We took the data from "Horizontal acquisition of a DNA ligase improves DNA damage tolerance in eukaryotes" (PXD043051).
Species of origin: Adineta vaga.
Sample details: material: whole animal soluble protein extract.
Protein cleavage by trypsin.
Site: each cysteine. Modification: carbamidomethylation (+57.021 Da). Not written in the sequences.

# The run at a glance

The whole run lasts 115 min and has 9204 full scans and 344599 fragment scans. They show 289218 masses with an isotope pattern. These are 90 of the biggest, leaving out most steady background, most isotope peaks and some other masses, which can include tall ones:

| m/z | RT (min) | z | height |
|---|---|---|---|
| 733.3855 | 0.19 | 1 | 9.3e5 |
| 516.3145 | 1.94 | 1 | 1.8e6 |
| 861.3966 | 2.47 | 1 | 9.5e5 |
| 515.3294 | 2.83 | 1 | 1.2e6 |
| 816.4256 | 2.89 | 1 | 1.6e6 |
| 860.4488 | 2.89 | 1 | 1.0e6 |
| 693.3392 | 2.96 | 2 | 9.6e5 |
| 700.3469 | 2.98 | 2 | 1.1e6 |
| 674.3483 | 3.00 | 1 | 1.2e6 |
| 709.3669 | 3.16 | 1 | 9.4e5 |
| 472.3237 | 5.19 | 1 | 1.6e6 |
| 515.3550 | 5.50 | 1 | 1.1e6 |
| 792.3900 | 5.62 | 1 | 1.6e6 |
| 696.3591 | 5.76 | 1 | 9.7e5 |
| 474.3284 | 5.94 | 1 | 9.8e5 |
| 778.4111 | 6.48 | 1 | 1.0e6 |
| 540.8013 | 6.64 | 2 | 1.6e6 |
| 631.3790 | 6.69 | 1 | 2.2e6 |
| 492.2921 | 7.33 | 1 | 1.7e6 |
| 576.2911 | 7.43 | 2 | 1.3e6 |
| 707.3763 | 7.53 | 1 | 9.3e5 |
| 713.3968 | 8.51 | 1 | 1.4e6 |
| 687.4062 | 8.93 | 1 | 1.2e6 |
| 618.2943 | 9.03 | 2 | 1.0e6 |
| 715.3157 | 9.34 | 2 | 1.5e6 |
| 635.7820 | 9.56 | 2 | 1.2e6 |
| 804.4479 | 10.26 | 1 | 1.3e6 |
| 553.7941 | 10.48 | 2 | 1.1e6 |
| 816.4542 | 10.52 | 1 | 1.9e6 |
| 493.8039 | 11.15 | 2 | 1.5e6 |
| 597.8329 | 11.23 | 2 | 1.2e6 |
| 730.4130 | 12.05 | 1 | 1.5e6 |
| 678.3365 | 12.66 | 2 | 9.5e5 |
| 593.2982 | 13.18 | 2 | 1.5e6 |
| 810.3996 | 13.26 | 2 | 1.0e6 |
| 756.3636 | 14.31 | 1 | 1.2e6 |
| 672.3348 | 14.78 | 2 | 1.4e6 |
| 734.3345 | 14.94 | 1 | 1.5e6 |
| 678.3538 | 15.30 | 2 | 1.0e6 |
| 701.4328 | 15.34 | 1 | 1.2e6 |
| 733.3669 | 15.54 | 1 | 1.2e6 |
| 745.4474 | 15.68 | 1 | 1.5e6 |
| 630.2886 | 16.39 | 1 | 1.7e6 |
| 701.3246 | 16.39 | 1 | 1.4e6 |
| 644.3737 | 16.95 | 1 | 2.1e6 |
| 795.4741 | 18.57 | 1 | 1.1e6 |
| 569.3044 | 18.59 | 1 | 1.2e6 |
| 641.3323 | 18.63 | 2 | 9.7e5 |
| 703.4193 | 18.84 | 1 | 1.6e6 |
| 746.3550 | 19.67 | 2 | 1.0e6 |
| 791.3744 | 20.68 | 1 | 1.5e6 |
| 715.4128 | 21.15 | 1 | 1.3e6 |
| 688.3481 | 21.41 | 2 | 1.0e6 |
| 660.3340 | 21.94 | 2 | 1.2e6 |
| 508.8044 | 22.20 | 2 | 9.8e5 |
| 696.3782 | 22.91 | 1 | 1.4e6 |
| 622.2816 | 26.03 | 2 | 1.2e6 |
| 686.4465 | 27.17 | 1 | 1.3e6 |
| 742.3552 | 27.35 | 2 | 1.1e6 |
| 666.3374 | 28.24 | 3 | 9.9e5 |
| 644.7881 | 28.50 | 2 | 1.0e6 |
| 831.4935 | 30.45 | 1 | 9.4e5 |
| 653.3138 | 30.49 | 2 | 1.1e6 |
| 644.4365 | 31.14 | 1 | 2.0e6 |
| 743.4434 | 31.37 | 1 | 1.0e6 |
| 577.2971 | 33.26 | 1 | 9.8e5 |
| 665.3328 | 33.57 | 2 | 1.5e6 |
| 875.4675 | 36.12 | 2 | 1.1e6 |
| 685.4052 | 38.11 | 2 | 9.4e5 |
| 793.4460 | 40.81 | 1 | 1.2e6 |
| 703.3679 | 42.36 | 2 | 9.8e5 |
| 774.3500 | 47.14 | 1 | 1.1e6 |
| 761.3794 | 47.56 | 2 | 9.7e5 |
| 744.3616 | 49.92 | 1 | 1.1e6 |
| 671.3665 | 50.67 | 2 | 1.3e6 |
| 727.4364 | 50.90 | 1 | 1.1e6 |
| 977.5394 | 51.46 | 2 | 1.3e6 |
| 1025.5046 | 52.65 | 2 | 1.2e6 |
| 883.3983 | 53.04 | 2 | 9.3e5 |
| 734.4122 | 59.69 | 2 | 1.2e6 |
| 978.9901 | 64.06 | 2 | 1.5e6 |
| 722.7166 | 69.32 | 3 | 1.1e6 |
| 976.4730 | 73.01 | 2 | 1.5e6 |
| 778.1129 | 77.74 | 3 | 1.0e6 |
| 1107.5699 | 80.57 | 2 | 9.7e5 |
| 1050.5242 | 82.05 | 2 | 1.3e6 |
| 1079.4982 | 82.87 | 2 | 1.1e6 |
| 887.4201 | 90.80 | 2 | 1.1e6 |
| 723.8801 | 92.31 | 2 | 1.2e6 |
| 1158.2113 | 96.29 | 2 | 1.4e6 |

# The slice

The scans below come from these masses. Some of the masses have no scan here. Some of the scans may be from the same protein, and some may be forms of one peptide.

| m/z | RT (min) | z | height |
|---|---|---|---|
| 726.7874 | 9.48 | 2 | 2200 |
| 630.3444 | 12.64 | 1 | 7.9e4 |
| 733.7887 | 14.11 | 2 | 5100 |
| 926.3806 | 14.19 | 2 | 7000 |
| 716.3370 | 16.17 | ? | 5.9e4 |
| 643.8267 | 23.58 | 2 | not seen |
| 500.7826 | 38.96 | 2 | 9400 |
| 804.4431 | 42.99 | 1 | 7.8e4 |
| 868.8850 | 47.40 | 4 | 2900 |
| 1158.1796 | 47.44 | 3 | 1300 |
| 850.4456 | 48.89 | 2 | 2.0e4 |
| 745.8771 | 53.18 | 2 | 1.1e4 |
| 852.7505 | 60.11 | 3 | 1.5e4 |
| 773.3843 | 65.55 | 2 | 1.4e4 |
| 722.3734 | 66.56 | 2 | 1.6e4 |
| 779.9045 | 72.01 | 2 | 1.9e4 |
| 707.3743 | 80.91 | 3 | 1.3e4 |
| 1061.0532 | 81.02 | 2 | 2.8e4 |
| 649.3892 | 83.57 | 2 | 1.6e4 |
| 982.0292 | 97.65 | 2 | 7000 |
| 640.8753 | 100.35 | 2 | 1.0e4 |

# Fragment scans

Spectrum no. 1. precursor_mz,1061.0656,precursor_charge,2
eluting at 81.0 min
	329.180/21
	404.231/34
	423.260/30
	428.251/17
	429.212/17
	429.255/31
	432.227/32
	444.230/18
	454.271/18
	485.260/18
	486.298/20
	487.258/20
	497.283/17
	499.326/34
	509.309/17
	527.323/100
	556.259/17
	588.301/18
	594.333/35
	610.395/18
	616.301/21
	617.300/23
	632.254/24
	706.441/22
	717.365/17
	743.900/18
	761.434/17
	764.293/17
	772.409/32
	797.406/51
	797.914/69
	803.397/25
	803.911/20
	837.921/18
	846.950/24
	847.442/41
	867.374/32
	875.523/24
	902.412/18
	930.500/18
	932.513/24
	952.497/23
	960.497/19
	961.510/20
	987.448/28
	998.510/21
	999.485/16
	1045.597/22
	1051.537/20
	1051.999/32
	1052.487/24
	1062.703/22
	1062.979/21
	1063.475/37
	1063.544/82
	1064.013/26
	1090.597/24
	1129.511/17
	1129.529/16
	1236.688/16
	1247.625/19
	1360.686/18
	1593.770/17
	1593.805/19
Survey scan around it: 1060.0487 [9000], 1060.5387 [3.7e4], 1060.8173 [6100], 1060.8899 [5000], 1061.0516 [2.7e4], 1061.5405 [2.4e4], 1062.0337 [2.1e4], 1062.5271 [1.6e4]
Peak labels: 1593.805 y13 | 797.406 y13++ | 846.950 y14++ | 960.497 y16++ | 329.180 b3 | 428.251 b4 | 527.323 b5 | 761.434 b7 | 1090.597 b10 | 837.921 y14-H2O++ | 509.309 b5-H2O | 499.326 a5 | 1051.537 parent-H2O++ | 797.914 y13++ isotope
Rank 1: TVQVVPHITDAIQEWVER selected as M+1
Chance of being right: 50%
Other contenders: none of these (confidence 50%)
Protein: CTP synthase (XAT740_LOCUS32874, A0A815J3Z8, Adineta ricciae), if the peptide is right

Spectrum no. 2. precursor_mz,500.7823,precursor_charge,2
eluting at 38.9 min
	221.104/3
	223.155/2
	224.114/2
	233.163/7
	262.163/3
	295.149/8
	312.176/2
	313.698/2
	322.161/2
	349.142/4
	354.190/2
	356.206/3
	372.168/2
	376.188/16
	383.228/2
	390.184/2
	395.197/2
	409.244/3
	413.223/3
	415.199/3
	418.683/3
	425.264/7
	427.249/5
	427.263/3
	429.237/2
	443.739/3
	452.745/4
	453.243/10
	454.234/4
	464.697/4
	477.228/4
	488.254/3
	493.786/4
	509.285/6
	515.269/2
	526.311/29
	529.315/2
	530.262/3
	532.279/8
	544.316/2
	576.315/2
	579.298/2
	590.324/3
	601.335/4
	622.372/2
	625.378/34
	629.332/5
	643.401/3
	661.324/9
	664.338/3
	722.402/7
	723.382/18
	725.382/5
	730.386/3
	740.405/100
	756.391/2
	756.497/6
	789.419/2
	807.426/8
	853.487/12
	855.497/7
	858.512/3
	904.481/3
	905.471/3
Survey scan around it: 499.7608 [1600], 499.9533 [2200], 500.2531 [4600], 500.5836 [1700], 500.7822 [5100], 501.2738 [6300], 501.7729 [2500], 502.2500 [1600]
Peak labels: 312.176 y2 | 425.264 y3 | 526.311 y4 | 625.378 y5 | 740.405 y6 | 853.487 y7 | 427.249 y7++ | 376.188 b3 | 295.149 y2-NH3 | 509.285 y4-NH3 | 722.402 y6-H2O | 723.382 y6-NH3 | 233.163 a2 | 429.237 internal LDVT
Rank 1: FLDVTLHR
Chance of being right: 99%
Protein: CTP synthase (XAT740_LOCUS32874, A0A815J3Z8, Adineta ricciae)

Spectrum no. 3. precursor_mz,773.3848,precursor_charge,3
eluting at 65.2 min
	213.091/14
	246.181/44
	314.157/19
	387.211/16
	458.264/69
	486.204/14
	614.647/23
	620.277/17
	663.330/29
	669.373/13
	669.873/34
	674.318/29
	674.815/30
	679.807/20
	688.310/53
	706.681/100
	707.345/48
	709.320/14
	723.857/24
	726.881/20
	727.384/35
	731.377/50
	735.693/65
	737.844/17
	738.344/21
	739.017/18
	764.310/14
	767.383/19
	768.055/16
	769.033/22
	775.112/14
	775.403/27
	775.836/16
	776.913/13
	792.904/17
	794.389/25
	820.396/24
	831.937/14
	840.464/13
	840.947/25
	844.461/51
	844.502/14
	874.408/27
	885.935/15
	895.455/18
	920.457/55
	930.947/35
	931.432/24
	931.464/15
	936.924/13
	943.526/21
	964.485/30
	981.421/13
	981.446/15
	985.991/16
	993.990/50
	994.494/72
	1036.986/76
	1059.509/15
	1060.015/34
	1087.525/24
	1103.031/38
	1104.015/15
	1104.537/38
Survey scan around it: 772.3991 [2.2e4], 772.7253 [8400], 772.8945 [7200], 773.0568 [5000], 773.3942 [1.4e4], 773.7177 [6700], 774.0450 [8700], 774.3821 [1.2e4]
Peak labels: none made
Rank 1: no reliable match

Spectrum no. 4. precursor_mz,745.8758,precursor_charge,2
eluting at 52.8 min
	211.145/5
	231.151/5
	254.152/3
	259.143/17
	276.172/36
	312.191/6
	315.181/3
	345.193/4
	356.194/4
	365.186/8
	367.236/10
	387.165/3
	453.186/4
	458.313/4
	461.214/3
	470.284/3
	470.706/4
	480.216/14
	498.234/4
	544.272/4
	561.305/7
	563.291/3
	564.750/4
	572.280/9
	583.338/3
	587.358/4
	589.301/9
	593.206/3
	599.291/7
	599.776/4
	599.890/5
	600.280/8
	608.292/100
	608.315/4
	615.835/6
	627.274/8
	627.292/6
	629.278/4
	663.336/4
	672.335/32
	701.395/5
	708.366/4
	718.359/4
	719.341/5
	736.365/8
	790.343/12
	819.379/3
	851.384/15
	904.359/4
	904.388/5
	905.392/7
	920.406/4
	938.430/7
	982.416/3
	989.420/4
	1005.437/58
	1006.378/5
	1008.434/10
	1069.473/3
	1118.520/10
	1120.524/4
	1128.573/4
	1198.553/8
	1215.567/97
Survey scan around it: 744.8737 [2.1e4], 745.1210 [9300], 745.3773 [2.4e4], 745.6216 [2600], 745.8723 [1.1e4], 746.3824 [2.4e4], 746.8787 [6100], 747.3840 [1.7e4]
Peak labels: 365.186 y3 | 480.216 y4 | 627.274 y5 | 790.343 y6 | 904.388 y7 | 1005.437 y8 | 1118.520 y9 | 1215.567 y10 | 608.292 y10++ | 672.335 y11++ | 276.172 b2 | 587.358 b5 | 701.395 b6 | 599.291 b10++ | 387.165 y6-NH3++ | 1198.553 y10-NH3 | 599.776 y10-NH3++ | 663.336 y11-H2O++ | 259.143 b2-NH3 | 356.194 b3-NH3 | 211.145 internal PI | 312.191 internal PIT | 589.301 internal PITNY | 736.365 internal PITNYF
Rank 1: FKPITNYFDAM[Oxidation]K
Chance of being right: 99%
Protein: Methyltransferase type 11 domain-containing protein (EDS130_LOCUS320, A0A815C5T5, Adineta ricciae)

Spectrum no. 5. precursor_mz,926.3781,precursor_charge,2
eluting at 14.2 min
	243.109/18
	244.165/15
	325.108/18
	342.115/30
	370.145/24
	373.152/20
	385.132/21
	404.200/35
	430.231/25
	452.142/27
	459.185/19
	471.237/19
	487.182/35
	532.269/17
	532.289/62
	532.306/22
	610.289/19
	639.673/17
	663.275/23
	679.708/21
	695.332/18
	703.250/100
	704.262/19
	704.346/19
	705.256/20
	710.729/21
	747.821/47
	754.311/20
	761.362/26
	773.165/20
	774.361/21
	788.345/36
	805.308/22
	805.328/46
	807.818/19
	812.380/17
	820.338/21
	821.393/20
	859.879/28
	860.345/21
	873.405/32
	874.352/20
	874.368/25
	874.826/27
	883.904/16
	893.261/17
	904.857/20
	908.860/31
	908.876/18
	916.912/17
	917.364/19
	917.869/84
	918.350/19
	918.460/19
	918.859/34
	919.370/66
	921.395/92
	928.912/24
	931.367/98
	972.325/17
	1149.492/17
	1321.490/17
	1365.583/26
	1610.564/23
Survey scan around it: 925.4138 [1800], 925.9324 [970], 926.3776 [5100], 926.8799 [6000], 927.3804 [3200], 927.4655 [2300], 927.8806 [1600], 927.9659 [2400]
Peak labels: none made
Rank 1: unidentified

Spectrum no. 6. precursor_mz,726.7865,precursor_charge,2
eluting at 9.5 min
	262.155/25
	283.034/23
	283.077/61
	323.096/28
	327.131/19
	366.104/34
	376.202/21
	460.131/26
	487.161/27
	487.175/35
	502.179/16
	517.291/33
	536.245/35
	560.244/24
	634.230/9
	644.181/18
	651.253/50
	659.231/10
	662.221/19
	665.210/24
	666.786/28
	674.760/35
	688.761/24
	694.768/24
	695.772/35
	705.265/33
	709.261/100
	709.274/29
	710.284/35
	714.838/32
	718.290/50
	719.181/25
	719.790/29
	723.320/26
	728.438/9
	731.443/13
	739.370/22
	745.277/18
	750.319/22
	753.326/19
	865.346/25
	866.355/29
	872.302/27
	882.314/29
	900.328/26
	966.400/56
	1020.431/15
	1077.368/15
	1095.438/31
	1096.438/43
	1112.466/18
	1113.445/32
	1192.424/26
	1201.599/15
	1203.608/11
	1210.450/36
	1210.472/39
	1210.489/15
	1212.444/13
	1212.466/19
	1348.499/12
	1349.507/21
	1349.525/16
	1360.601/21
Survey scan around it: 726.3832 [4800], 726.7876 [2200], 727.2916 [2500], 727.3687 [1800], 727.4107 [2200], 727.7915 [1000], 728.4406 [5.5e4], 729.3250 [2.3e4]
Peak labels: 651.253 y6 | 750.319 y7 | 865.346 y8 | 966.400 y9 | 1095.438 y10 | 1210.450 y11 | 487.175 b4 | 1077.368 b9 | 634.230 y6-NH3 | 1192.424 y11-H2O | 900.328 b8-NH3 | 1096.438 y10 isotope
Rank 1: NQDETDVDCGGDK
Chance of being right: 99%
Protein: EGF-like domain-containing protein (EDS130_LOCUS8933, A0A813YG82, Adineta ricciae)

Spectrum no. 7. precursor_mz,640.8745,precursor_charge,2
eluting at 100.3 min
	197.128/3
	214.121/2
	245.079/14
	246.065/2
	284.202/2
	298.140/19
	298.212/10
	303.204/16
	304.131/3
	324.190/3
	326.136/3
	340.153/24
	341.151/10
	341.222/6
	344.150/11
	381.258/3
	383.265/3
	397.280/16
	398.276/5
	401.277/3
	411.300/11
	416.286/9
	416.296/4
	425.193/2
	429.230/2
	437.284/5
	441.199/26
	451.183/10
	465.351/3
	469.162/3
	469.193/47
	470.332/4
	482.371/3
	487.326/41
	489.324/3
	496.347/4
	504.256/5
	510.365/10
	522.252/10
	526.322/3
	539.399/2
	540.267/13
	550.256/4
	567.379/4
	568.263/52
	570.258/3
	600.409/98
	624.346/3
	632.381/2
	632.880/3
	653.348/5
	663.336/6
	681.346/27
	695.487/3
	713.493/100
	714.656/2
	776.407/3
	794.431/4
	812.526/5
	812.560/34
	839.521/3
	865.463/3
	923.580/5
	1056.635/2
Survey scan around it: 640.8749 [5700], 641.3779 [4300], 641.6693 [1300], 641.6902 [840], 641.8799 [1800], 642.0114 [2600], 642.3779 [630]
Peak labels: 303.204 y3 | 416.286 y4 | 487.326 y5 | 600.409 y6 | 713.493 y7 | 812.560 y8 | 1056.635 y10 | 340.153 b3 | 469.193 b4 | 568.263 b5 | 681.346 b6 | 794.431 b7 | 865.463 b8 | 398.276 y8-NH3++ | 451.183 b4-H2O | 550.256 b5-H2O | 663.336 b6-H2O | 197.128 a2 | 441.199 a4 | 540.267 a5 | 653.348 a6 | 245.079 internal DE | 298.212 internal IIA | 397.280 internal VIIA | 411.300 internal IIAL
Rank 1: [Gln->pyro-Glu]-QLDEVIIALVGK
Chance of being right: 99%
Protein: CTP synthase (XAT740_LOCUS32874, A0A815J3Z8, Adineta ricciae)

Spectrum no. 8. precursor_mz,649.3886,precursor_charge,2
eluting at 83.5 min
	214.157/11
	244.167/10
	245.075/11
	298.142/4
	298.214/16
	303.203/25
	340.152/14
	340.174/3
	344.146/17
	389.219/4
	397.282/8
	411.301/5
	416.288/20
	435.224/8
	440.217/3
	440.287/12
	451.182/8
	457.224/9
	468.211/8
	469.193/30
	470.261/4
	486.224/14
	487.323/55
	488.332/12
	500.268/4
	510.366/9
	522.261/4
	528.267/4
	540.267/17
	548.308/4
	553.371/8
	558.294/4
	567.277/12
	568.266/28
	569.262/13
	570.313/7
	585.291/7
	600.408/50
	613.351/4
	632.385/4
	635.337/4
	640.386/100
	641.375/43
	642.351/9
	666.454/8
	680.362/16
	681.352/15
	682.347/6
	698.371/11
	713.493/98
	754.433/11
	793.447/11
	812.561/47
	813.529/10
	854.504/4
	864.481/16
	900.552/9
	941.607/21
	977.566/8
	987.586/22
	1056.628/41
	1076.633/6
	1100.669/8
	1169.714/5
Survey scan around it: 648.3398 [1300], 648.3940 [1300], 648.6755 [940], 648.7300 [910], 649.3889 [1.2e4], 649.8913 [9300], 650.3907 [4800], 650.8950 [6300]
Compared with scan 7, the neutral mass is about 17.03 Da heavier. The peaks in common include that scan's y3, y4, y5, y6, y7, y8 and y10. Shifted by that mass: scan 7's b4 to 486.224, b5 to 585.291, b6 to 698.371.
Peak labels: 303.203 y3 | 416.288 y4 | 487.323 y5 | 600.408 y6 | 713.493 y7 | 812.561 y8 | 941.607 y9 | 1056.628 y10 | 1169.714 y11 | 486.224 b4 | 585.291 b5 | 698.371 b6 | 340.152 b3-NH3 | 468.211 b4-H2O | 469.193 b4-NH3 | 567.277 b5-H2O | 568.266 b5-NH3 | 680.362 b6-H2O | 681.352 b6-NH3 | 793.447 b7-H2O | 864.481 b8-H2O | 977.566 b9-H2O | 1076.633 b10-H2O | 214.157 a2 | 640.386 parent-H2O++ | 245.075 internal DE | 298.214 internal IIA | 344.146 internal DEV | 397.282 internal VIIA
Rank 1: QLDEVIIALVGK
Chance of being right: 99%
Protein: CTP synthase (XAT740_LOCUS32874, A0A815J3Z8, Adineta ricciae)

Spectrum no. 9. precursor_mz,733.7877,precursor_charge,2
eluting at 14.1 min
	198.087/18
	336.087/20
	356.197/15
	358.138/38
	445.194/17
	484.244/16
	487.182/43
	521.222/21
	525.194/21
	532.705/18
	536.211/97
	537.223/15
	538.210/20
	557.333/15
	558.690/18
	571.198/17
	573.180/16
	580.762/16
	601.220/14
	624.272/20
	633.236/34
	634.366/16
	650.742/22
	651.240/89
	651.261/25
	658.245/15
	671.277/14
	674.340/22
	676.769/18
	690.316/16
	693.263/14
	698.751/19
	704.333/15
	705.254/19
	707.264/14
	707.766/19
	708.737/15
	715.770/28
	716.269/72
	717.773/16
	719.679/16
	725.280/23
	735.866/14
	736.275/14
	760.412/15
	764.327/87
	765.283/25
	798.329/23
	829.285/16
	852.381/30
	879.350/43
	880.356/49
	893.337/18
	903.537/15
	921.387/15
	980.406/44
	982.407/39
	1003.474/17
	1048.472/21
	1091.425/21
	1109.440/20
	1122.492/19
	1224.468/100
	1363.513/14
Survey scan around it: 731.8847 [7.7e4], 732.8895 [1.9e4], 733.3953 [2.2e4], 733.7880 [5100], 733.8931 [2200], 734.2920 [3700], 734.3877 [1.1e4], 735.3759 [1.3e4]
Peak labels: 536.211 y5 | 651.240 y6 | 764.327 y7 | 879.350 y8 | 980.406 y9 | 1109.440 y10 | 1224.468 y11 | 676.769 y12++ | 358.138 b3 | 487.182 b4 | 633.236 y6-H2O | 1091.425 y10-H2O | 571.198 b5-NH3 | 798.329 b7-H2O | 725.280 parent-NH3++ | 445.194 internal TDID | 880.356 y8 isotope
Rank 1: NQDETDIDCGGS[Formyl]K
Chance of being right: 85%
Other contenders: none of these (confidence 15%)
Protein: EGF-like domain-containing protein (EDS130_LOCUS8933, A0A813YG82, Adineta ricciae)

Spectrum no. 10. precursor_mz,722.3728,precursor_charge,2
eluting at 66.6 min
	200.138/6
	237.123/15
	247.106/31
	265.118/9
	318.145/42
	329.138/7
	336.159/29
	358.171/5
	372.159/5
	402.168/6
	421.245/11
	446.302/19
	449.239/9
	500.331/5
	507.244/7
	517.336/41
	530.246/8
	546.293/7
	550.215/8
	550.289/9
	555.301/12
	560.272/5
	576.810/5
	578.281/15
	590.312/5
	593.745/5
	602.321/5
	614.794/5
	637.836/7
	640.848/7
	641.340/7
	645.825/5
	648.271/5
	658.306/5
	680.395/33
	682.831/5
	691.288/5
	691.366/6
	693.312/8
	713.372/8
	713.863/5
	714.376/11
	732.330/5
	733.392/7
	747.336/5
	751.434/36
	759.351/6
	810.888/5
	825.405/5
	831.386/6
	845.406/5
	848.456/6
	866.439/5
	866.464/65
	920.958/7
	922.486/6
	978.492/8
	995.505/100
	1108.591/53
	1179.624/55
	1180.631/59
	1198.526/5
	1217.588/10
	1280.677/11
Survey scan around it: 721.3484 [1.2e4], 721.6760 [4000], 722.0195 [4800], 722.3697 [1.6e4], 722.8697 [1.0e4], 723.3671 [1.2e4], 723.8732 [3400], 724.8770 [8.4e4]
Peak labels: 446.302 y4 | 517.336 y5 | 680.395 y6 | 751.434 y7 | 866.464 y8 | 995.505 y9 | 1108.591 y10 | 1179.624 y11 | 590.312 y11++ | 1280.677 y12 | 640.848 y12++ | 265.118 b2 | 336.159 b3 | 449.239 b4 | 578.281 b5 | 693.312 b6 | 848.456 y8-H2O | 978.492 y9-NH3 | 546.293 y10-NH3++ | 247.106 b2-H2O | 318.145 b3-H2O | 560.272 b5-H2O | 237.123 a2 | 421.245 a4 | 550.289 a5 | 713.372 parent-H2O++ | 713.863 parent-NH3++ | 1180.631 y11 isotope
Rank 1: YTALEDAYASVLK
Chance of being right: 99%
Protein: CTP synthase (XAT740_LOCUS32874, A0A815J3Z8, Adineta ricciae)

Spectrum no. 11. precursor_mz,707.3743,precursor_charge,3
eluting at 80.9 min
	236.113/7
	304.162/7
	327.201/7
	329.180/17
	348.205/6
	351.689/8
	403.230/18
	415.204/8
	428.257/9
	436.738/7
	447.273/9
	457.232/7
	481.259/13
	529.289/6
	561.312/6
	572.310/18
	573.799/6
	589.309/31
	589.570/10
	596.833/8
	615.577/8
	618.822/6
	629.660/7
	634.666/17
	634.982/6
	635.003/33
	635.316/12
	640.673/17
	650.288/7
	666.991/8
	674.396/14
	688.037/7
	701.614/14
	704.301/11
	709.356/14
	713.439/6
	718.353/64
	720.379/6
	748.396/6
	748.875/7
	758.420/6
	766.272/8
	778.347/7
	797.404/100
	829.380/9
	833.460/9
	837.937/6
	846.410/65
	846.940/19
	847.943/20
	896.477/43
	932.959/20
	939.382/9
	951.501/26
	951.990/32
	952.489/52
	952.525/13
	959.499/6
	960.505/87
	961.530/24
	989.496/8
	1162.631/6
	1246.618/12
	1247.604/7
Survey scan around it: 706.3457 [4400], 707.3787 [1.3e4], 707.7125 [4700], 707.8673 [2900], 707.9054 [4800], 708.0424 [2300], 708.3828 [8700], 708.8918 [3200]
Peak labels: 304.162 y2 | 403.230 y3 | 589.309 y4 | 718.353 y5 | 846.410 y6 | 959.499 y7 | 1246.618 y10 | 748.875 y12++ | 797.404 y13++ | 846.940 y14++ | 896.477 y15++ | 960.505 y16++ | 640.673 y16+++ | 329.180 b3 | 428.257 b4 | 829.380 y6-NH3 | 837.937 y14-H2O++ | 951.501 y16-H2O++ | 951.990 y16-NH3++ | 572.310 b11-H2O++ | 327.201 internal VQV | 348.205 internal PHI | 447.273 internal VPHI | 635.316 internal PHITDA | 952.489 y16-NH3++ isotope
Rank 1: TVQVVPHITDAIQEWVER
Chance of being right: 99%
Protein: CTP synthase (XAT740_LOCUS32874, A0A815J3Z8, Adineta ricciae)

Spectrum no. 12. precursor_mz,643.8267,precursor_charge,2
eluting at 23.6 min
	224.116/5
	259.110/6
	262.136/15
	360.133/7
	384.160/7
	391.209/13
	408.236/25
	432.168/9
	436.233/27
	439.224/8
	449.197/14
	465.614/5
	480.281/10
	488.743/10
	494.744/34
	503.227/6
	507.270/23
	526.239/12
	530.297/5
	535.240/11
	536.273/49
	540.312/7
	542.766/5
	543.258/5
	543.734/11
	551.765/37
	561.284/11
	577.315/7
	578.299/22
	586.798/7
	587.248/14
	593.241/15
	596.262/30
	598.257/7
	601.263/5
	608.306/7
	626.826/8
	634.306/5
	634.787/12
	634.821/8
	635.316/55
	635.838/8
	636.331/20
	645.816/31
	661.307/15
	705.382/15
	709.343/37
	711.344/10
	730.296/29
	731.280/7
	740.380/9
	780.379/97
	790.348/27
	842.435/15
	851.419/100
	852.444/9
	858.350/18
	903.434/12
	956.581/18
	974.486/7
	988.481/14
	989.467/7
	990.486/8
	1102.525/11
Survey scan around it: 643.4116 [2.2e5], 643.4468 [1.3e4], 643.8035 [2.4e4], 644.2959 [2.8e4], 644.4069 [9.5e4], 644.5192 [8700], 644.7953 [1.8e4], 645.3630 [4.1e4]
Peak labels: 449.197 y3 | 596.262 y4 | 709.343 y5 | 780.379 y6 | 851.419 y7 | 988.481 y8 | 494.744 y8++ | 1102.525 y9 | 551.765 y9++ | 608.306 y10++ | 436.233 b4 | 507.270 b5 | 578.299 b6 | 432.168 y3-NH3 | 543.258 y9-NH3++ | 561.284 b6-NH3 | 408.236 a4 | 634.821 parent-H2O++ | 635.316 parent-NH3++
Rank 1: ALNHAALFCNR
Chance of being right: 99%
Protein: CTP synthase (XAT740_LOCUS32874, A0A815J3Z8, Adineta ricciae)

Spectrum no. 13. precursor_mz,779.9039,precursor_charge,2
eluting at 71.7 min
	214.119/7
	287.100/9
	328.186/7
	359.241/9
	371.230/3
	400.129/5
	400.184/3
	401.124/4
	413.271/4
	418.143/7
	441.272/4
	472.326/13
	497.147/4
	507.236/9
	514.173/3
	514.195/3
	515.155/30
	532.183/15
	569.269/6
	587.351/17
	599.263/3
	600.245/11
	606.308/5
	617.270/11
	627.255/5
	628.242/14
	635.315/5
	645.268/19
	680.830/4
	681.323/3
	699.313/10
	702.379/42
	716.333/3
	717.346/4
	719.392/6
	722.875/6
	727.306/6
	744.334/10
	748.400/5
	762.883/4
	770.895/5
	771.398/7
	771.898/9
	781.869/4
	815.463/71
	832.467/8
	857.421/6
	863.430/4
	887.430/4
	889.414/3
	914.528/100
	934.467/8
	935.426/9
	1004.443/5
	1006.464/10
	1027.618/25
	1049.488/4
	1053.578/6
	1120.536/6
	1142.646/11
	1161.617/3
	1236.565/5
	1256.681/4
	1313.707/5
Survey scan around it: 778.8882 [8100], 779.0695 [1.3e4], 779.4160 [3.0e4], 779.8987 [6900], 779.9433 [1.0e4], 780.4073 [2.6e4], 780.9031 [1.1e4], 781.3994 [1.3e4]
Peak labels: 359.241 y3 | 472.326 y4 | 587.351 y5 | 702.379 y6 | 815.463 y7 | 914.528 y8 | 1027.618 y9 | 1142.646 y10 | 1256.681 y11 | 1313.707 y12 | 722.875 y13++ | 532.183 b6 | 645.268 b7 | 744.334 b8 | 857.421 b9 | 400.129 b5-NH3 | 514.173 b6-H2O | 515.155 b6-NH3 | 627.255 b7-H2O | 628.242 b7-NH3 | 727.306 b8-NH3 | 617.270 a7 | 770.895 parent-H2O++ | 287.100 internal GND | 328.186 internal DIV | 400.184 internal GNDI | 418.143 internal MGND | 441.272 internal DIVI | 771.398 parent-H2O++ isotope | 771.898 parent-H2O++ 2nd isotope
Rank 1: GGMGNDIVIDDIALR
Chance of being right: 99%
Protein: EGF-like domain-containing protein (EDS130_LOCUS8933, A0A813YG82, Adineta ricciae)

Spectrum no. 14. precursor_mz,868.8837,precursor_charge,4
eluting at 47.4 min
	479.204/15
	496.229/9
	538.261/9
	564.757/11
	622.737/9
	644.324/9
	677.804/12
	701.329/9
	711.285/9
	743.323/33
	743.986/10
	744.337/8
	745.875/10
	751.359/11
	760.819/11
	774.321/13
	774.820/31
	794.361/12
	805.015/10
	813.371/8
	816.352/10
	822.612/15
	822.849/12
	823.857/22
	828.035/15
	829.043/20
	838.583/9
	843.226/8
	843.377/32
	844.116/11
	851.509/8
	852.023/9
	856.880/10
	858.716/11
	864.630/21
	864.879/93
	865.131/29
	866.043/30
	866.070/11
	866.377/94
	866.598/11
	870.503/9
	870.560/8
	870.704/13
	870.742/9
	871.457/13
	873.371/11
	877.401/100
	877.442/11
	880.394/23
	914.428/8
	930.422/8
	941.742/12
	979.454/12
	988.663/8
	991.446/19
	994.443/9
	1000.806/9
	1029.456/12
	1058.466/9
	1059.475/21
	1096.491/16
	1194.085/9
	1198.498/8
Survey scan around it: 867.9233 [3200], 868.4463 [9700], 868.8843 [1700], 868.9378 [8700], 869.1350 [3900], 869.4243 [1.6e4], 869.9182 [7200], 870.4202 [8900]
Peak labels: 877.401 y9 | 991.446 y10 | 496.229 y10++ | 564.757 y11++ | 677.804 y13++ | 743.323 y14++ | 1029.456 y27+++ | 1058.466 y28+++ | 1096.491 y29+++ | 822.612 y29++++ | 774.321 b13++ | 823.857 b14++ | 873.371 b15++ | 994.443 b17++ | 828.035 b21+++ | 866.043 b22+++ | 864.879 b15-NH3++ | 864.630 parent-NH3++++
Rank 1: NANSSEFDKCEHQVVIEMPEHNPGAMGGTMR
Chance of being right: 90%
Protein: a variant or close relative of CTP synthase (XAT740_LOCUS32874, A0A815J3Z8, Adineta ricciae)

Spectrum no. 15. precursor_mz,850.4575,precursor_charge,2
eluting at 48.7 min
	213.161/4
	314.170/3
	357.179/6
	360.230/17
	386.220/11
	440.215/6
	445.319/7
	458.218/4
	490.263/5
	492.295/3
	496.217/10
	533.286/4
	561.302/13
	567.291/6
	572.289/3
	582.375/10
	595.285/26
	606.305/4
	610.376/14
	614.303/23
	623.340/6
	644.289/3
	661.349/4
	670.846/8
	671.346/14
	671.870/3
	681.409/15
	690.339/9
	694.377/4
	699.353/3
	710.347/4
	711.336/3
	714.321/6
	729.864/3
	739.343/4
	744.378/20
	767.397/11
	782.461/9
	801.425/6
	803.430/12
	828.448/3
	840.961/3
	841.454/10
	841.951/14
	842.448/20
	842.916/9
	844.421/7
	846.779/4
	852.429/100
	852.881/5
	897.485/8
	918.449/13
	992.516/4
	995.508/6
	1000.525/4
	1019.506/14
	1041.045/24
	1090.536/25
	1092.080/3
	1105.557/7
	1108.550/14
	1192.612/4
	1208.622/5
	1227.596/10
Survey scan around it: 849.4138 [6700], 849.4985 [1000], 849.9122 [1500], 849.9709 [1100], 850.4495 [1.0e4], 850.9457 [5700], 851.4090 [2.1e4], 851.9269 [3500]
Peak labels: 490.263 y4 | 561.302 y5 | 690.339 y6 | 803.430 y7 | 918.449 y8 | 1019.506 y9 | 1090.536 y10 | 1227.596 y11 | 614.303 y11++ | 670.846 y12++ | 744.378 y13++ | 213.161 b2 | 360.230 b3 | 610.376 b5 | 681.409 b6 | 782.461 b7 | 897.485 b8 | 582.375 a5 | 841.454 parent-H2O++ | 841.951 parent-NH3++ | 314.170 internal LEA | 842.448 parent-NH3++ isotope
Rank 1: VLFIHATDLEANTQK
Chance of being right: 99%
Protein: CTP synthase (XAT740_LOCUS32874, A0A815J3Z8, Adineta ricciae)

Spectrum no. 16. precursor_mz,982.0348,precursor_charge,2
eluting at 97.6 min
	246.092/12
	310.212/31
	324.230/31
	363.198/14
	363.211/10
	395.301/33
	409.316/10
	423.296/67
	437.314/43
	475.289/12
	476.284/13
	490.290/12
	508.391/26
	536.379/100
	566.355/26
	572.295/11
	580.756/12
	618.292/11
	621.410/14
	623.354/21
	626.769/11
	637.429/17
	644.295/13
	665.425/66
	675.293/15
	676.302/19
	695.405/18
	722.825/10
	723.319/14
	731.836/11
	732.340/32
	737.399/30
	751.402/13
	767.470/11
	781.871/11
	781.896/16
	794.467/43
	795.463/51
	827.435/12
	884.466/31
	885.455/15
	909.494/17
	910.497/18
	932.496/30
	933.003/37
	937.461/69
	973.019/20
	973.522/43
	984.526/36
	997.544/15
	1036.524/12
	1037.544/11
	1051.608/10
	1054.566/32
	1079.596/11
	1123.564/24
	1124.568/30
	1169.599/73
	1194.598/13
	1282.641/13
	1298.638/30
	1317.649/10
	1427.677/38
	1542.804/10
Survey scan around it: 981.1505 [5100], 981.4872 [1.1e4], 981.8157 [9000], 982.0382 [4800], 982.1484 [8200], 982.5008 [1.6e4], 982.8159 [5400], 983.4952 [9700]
Peak labels: 363.198 y3 | 476.284 y4 | 623.354 y5 | 737.399 y6 | 884.466 y7 | 1169.599 y10 | 1298.638 y11 | 1427.677 y12 | 827.435 y14++ | 932.496 y16++ | 310.212 b3 | 423.296 b4 | 536.379 b5 | 665.425 b6 | 794.467 b7 | 1079.596 b10 | 395.301 a4 | 637.429 a6 | 1051.608 a10 | 973.019 parent-H2O++ | 973.522 parent-NH3++ | 324.230 internal PIL | 437.314 internal PILL | 566.355 internal PILLE | 933.003 y16++ isotope
Rank 1: VPILLEET[Formyl]GVFNFLSTR
Chance of being right: 85%
Other contenders: none of these (confidence 15%)
Protein: a variant or close relative of CTP synthase (XAT740_LOCUS32874, A0A815J3Z8, Adineta ricciae)

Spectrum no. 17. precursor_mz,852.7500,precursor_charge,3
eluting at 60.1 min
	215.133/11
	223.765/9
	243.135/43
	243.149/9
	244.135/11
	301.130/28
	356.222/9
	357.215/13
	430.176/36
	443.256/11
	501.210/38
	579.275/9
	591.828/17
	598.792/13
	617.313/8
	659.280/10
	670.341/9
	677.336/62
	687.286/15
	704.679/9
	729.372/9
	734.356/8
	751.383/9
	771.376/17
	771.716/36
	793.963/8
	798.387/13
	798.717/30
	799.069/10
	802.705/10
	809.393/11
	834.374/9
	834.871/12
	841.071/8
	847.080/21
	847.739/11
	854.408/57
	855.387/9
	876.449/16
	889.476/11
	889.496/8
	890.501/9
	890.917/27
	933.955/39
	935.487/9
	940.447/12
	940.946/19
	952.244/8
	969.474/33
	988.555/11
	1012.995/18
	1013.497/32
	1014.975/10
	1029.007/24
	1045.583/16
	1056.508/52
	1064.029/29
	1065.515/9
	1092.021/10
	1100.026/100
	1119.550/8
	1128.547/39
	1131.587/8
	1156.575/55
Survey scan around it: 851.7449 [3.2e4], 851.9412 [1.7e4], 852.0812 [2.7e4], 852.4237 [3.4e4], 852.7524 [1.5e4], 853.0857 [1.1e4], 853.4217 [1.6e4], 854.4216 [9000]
Peak labels: 677.336 y7 | 889.496 y9 | 988.555 y10 | 1045.583 y11 | 591.828 y12++ | 935.487 y18++ | 1064.029 y20++ | 1128.547 y21++ | 798.387 y22+++ | 301.130 b2 | 430.176 b3 | 501.210 b4 | 687.286 b5 | 1056.508 b8 | 834.374 b14++ | 890.917 b15++ | 940.447 b16++ | 1119.550 b20++ | 847.080 parent-NH3+++ | 798.717 y22+++ isotope | 834.871 b14++ isotope | 890.501 y9 isotope | 940.946 b16++ isotope
Rank 1: YHEAWQQLCSAHGVLVPGGFGSR
Chance of being right: 50%
Other contenders: YHEAWQQLCSAHGVIVPGGFGSR (confidence 50%)
The sequence fits with Ile and with Leu.
Protein: CTP synthase (XAT740_LOCUS32874, A0A815J3Z8, Adineta ricciae)

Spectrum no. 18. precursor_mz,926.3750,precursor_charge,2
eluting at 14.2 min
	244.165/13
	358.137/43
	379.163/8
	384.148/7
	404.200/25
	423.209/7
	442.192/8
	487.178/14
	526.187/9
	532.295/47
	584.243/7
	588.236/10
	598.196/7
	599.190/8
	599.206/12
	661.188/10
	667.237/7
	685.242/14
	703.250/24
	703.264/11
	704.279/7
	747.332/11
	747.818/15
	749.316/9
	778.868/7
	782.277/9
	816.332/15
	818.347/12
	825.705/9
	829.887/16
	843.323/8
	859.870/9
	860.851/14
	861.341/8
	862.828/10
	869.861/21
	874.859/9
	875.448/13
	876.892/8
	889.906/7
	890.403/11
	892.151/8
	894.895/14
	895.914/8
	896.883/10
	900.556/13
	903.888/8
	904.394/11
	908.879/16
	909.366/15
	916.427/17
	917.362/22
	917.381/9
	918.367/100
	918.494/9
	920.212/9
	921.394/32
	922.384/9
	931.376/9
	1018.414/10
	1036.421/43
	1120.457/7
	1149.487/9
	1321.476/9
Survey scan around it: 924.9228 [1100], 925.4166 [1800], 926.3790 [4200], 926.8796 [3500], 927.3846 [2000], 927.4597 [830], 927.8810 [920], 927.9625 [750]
Peak labels: none made
Rank 1: none found

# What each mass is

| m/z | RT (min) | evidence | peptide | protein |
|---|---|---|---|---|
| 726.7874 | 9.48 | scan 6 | NQDETDVDCGGDK | EGF-like domain-containing protein (A0A813YG82) |
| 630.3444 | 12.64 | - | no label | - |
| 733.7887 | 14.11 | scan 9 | NQDETDIDCGGS[Formyl]K | EGF-like domain-containing protein (A0A813YG82) |
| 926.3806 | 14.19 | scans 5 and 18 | no label | - |
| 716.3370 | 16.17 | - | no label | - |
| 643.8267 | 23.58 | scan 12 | ALNHAALFCNR | CTP synthase (A0A815J3Z8) |
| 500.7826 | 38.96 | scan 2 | FLDVTLHR | CTP synthase (A0A815J3Z8) |
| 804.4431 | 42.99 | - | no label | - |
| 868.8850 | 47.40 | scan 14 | NANSSEFDKCEHQVVIEMPEHNPGAMGGTMR | a variant or close relative of CTP synthase (A0A815J3Z8) |
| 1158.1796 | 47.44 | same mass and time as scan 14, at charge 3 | NANSSEFDKCEHQVVIEMPEHNPGAMGGTMR | a variant or close relative of CTP synthase (A0A815J3Z8) |
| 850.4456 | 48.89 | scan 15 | VLFIHATDLEANTQK | CTP synthase (A0A815J3Z8) |
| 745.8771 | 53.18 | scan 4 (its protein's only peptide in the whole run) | FKPITNYFDAM[Oxidation]K | Methyltransferase type 11 domain-containing protein (A0A815C5T5) (rests on one peptide) |
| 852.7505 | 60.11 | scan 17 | YHEAWQQLCSAHGVLVPGGFGSR (I or L uncertain) | CTP synthase (A0A815J3Z8) |
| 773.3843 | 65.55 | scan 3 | no label | - |
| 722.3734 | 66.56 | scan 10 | YTALEDAYASVLK | CTP synthase (A0A815J3Z8) |
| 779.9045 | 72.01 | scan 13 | GGMGNDIVIDDIALR | EGF-like domain-containing protein (A0A813YG82) |
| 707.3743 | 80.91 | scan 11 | TVQVVPHITDAIQEWVER | CTP synthase (A0A815J3Z8) |
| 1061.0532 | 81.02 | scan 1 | TVQVVPHITDAIQEWVER selected as M+1 (uncertain) | CTP synthase (A0A815J3Z8), if the peptide is right |
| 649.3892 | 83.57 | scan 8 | QLDEVIIALVGK | CTP synthase (A0A815J3Z8) |
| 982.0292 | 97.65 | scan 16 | VPILLEET[Formyl]GVFNFLSTR | a variant or close relative of CTP synthase (A0A815J3Z8) |
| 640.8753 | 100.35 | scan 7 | [Gln->pyro-Glu]-QLDEVIIALVGK | CTP synthase (A0A815J3Z8) |

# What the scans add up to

- Scans 2, 7, 8, 10, 11, 12, 14, 15, 16 and 17: 9 peptides of CTP synthase (XAT740_LOCUS32874, A0A815J3Z8, Adineta ricciae) or of its close relatives. Scan 1 may belong here too.
- Scans 6, 9 and 13: 3 peptides of EGF-like domain-containing protein (EDS130_LOCUS8933, A0A813YG82, Adineta ricciae). These scans cover residues 108-120, 208-220 and 464-478 of its 492 residues.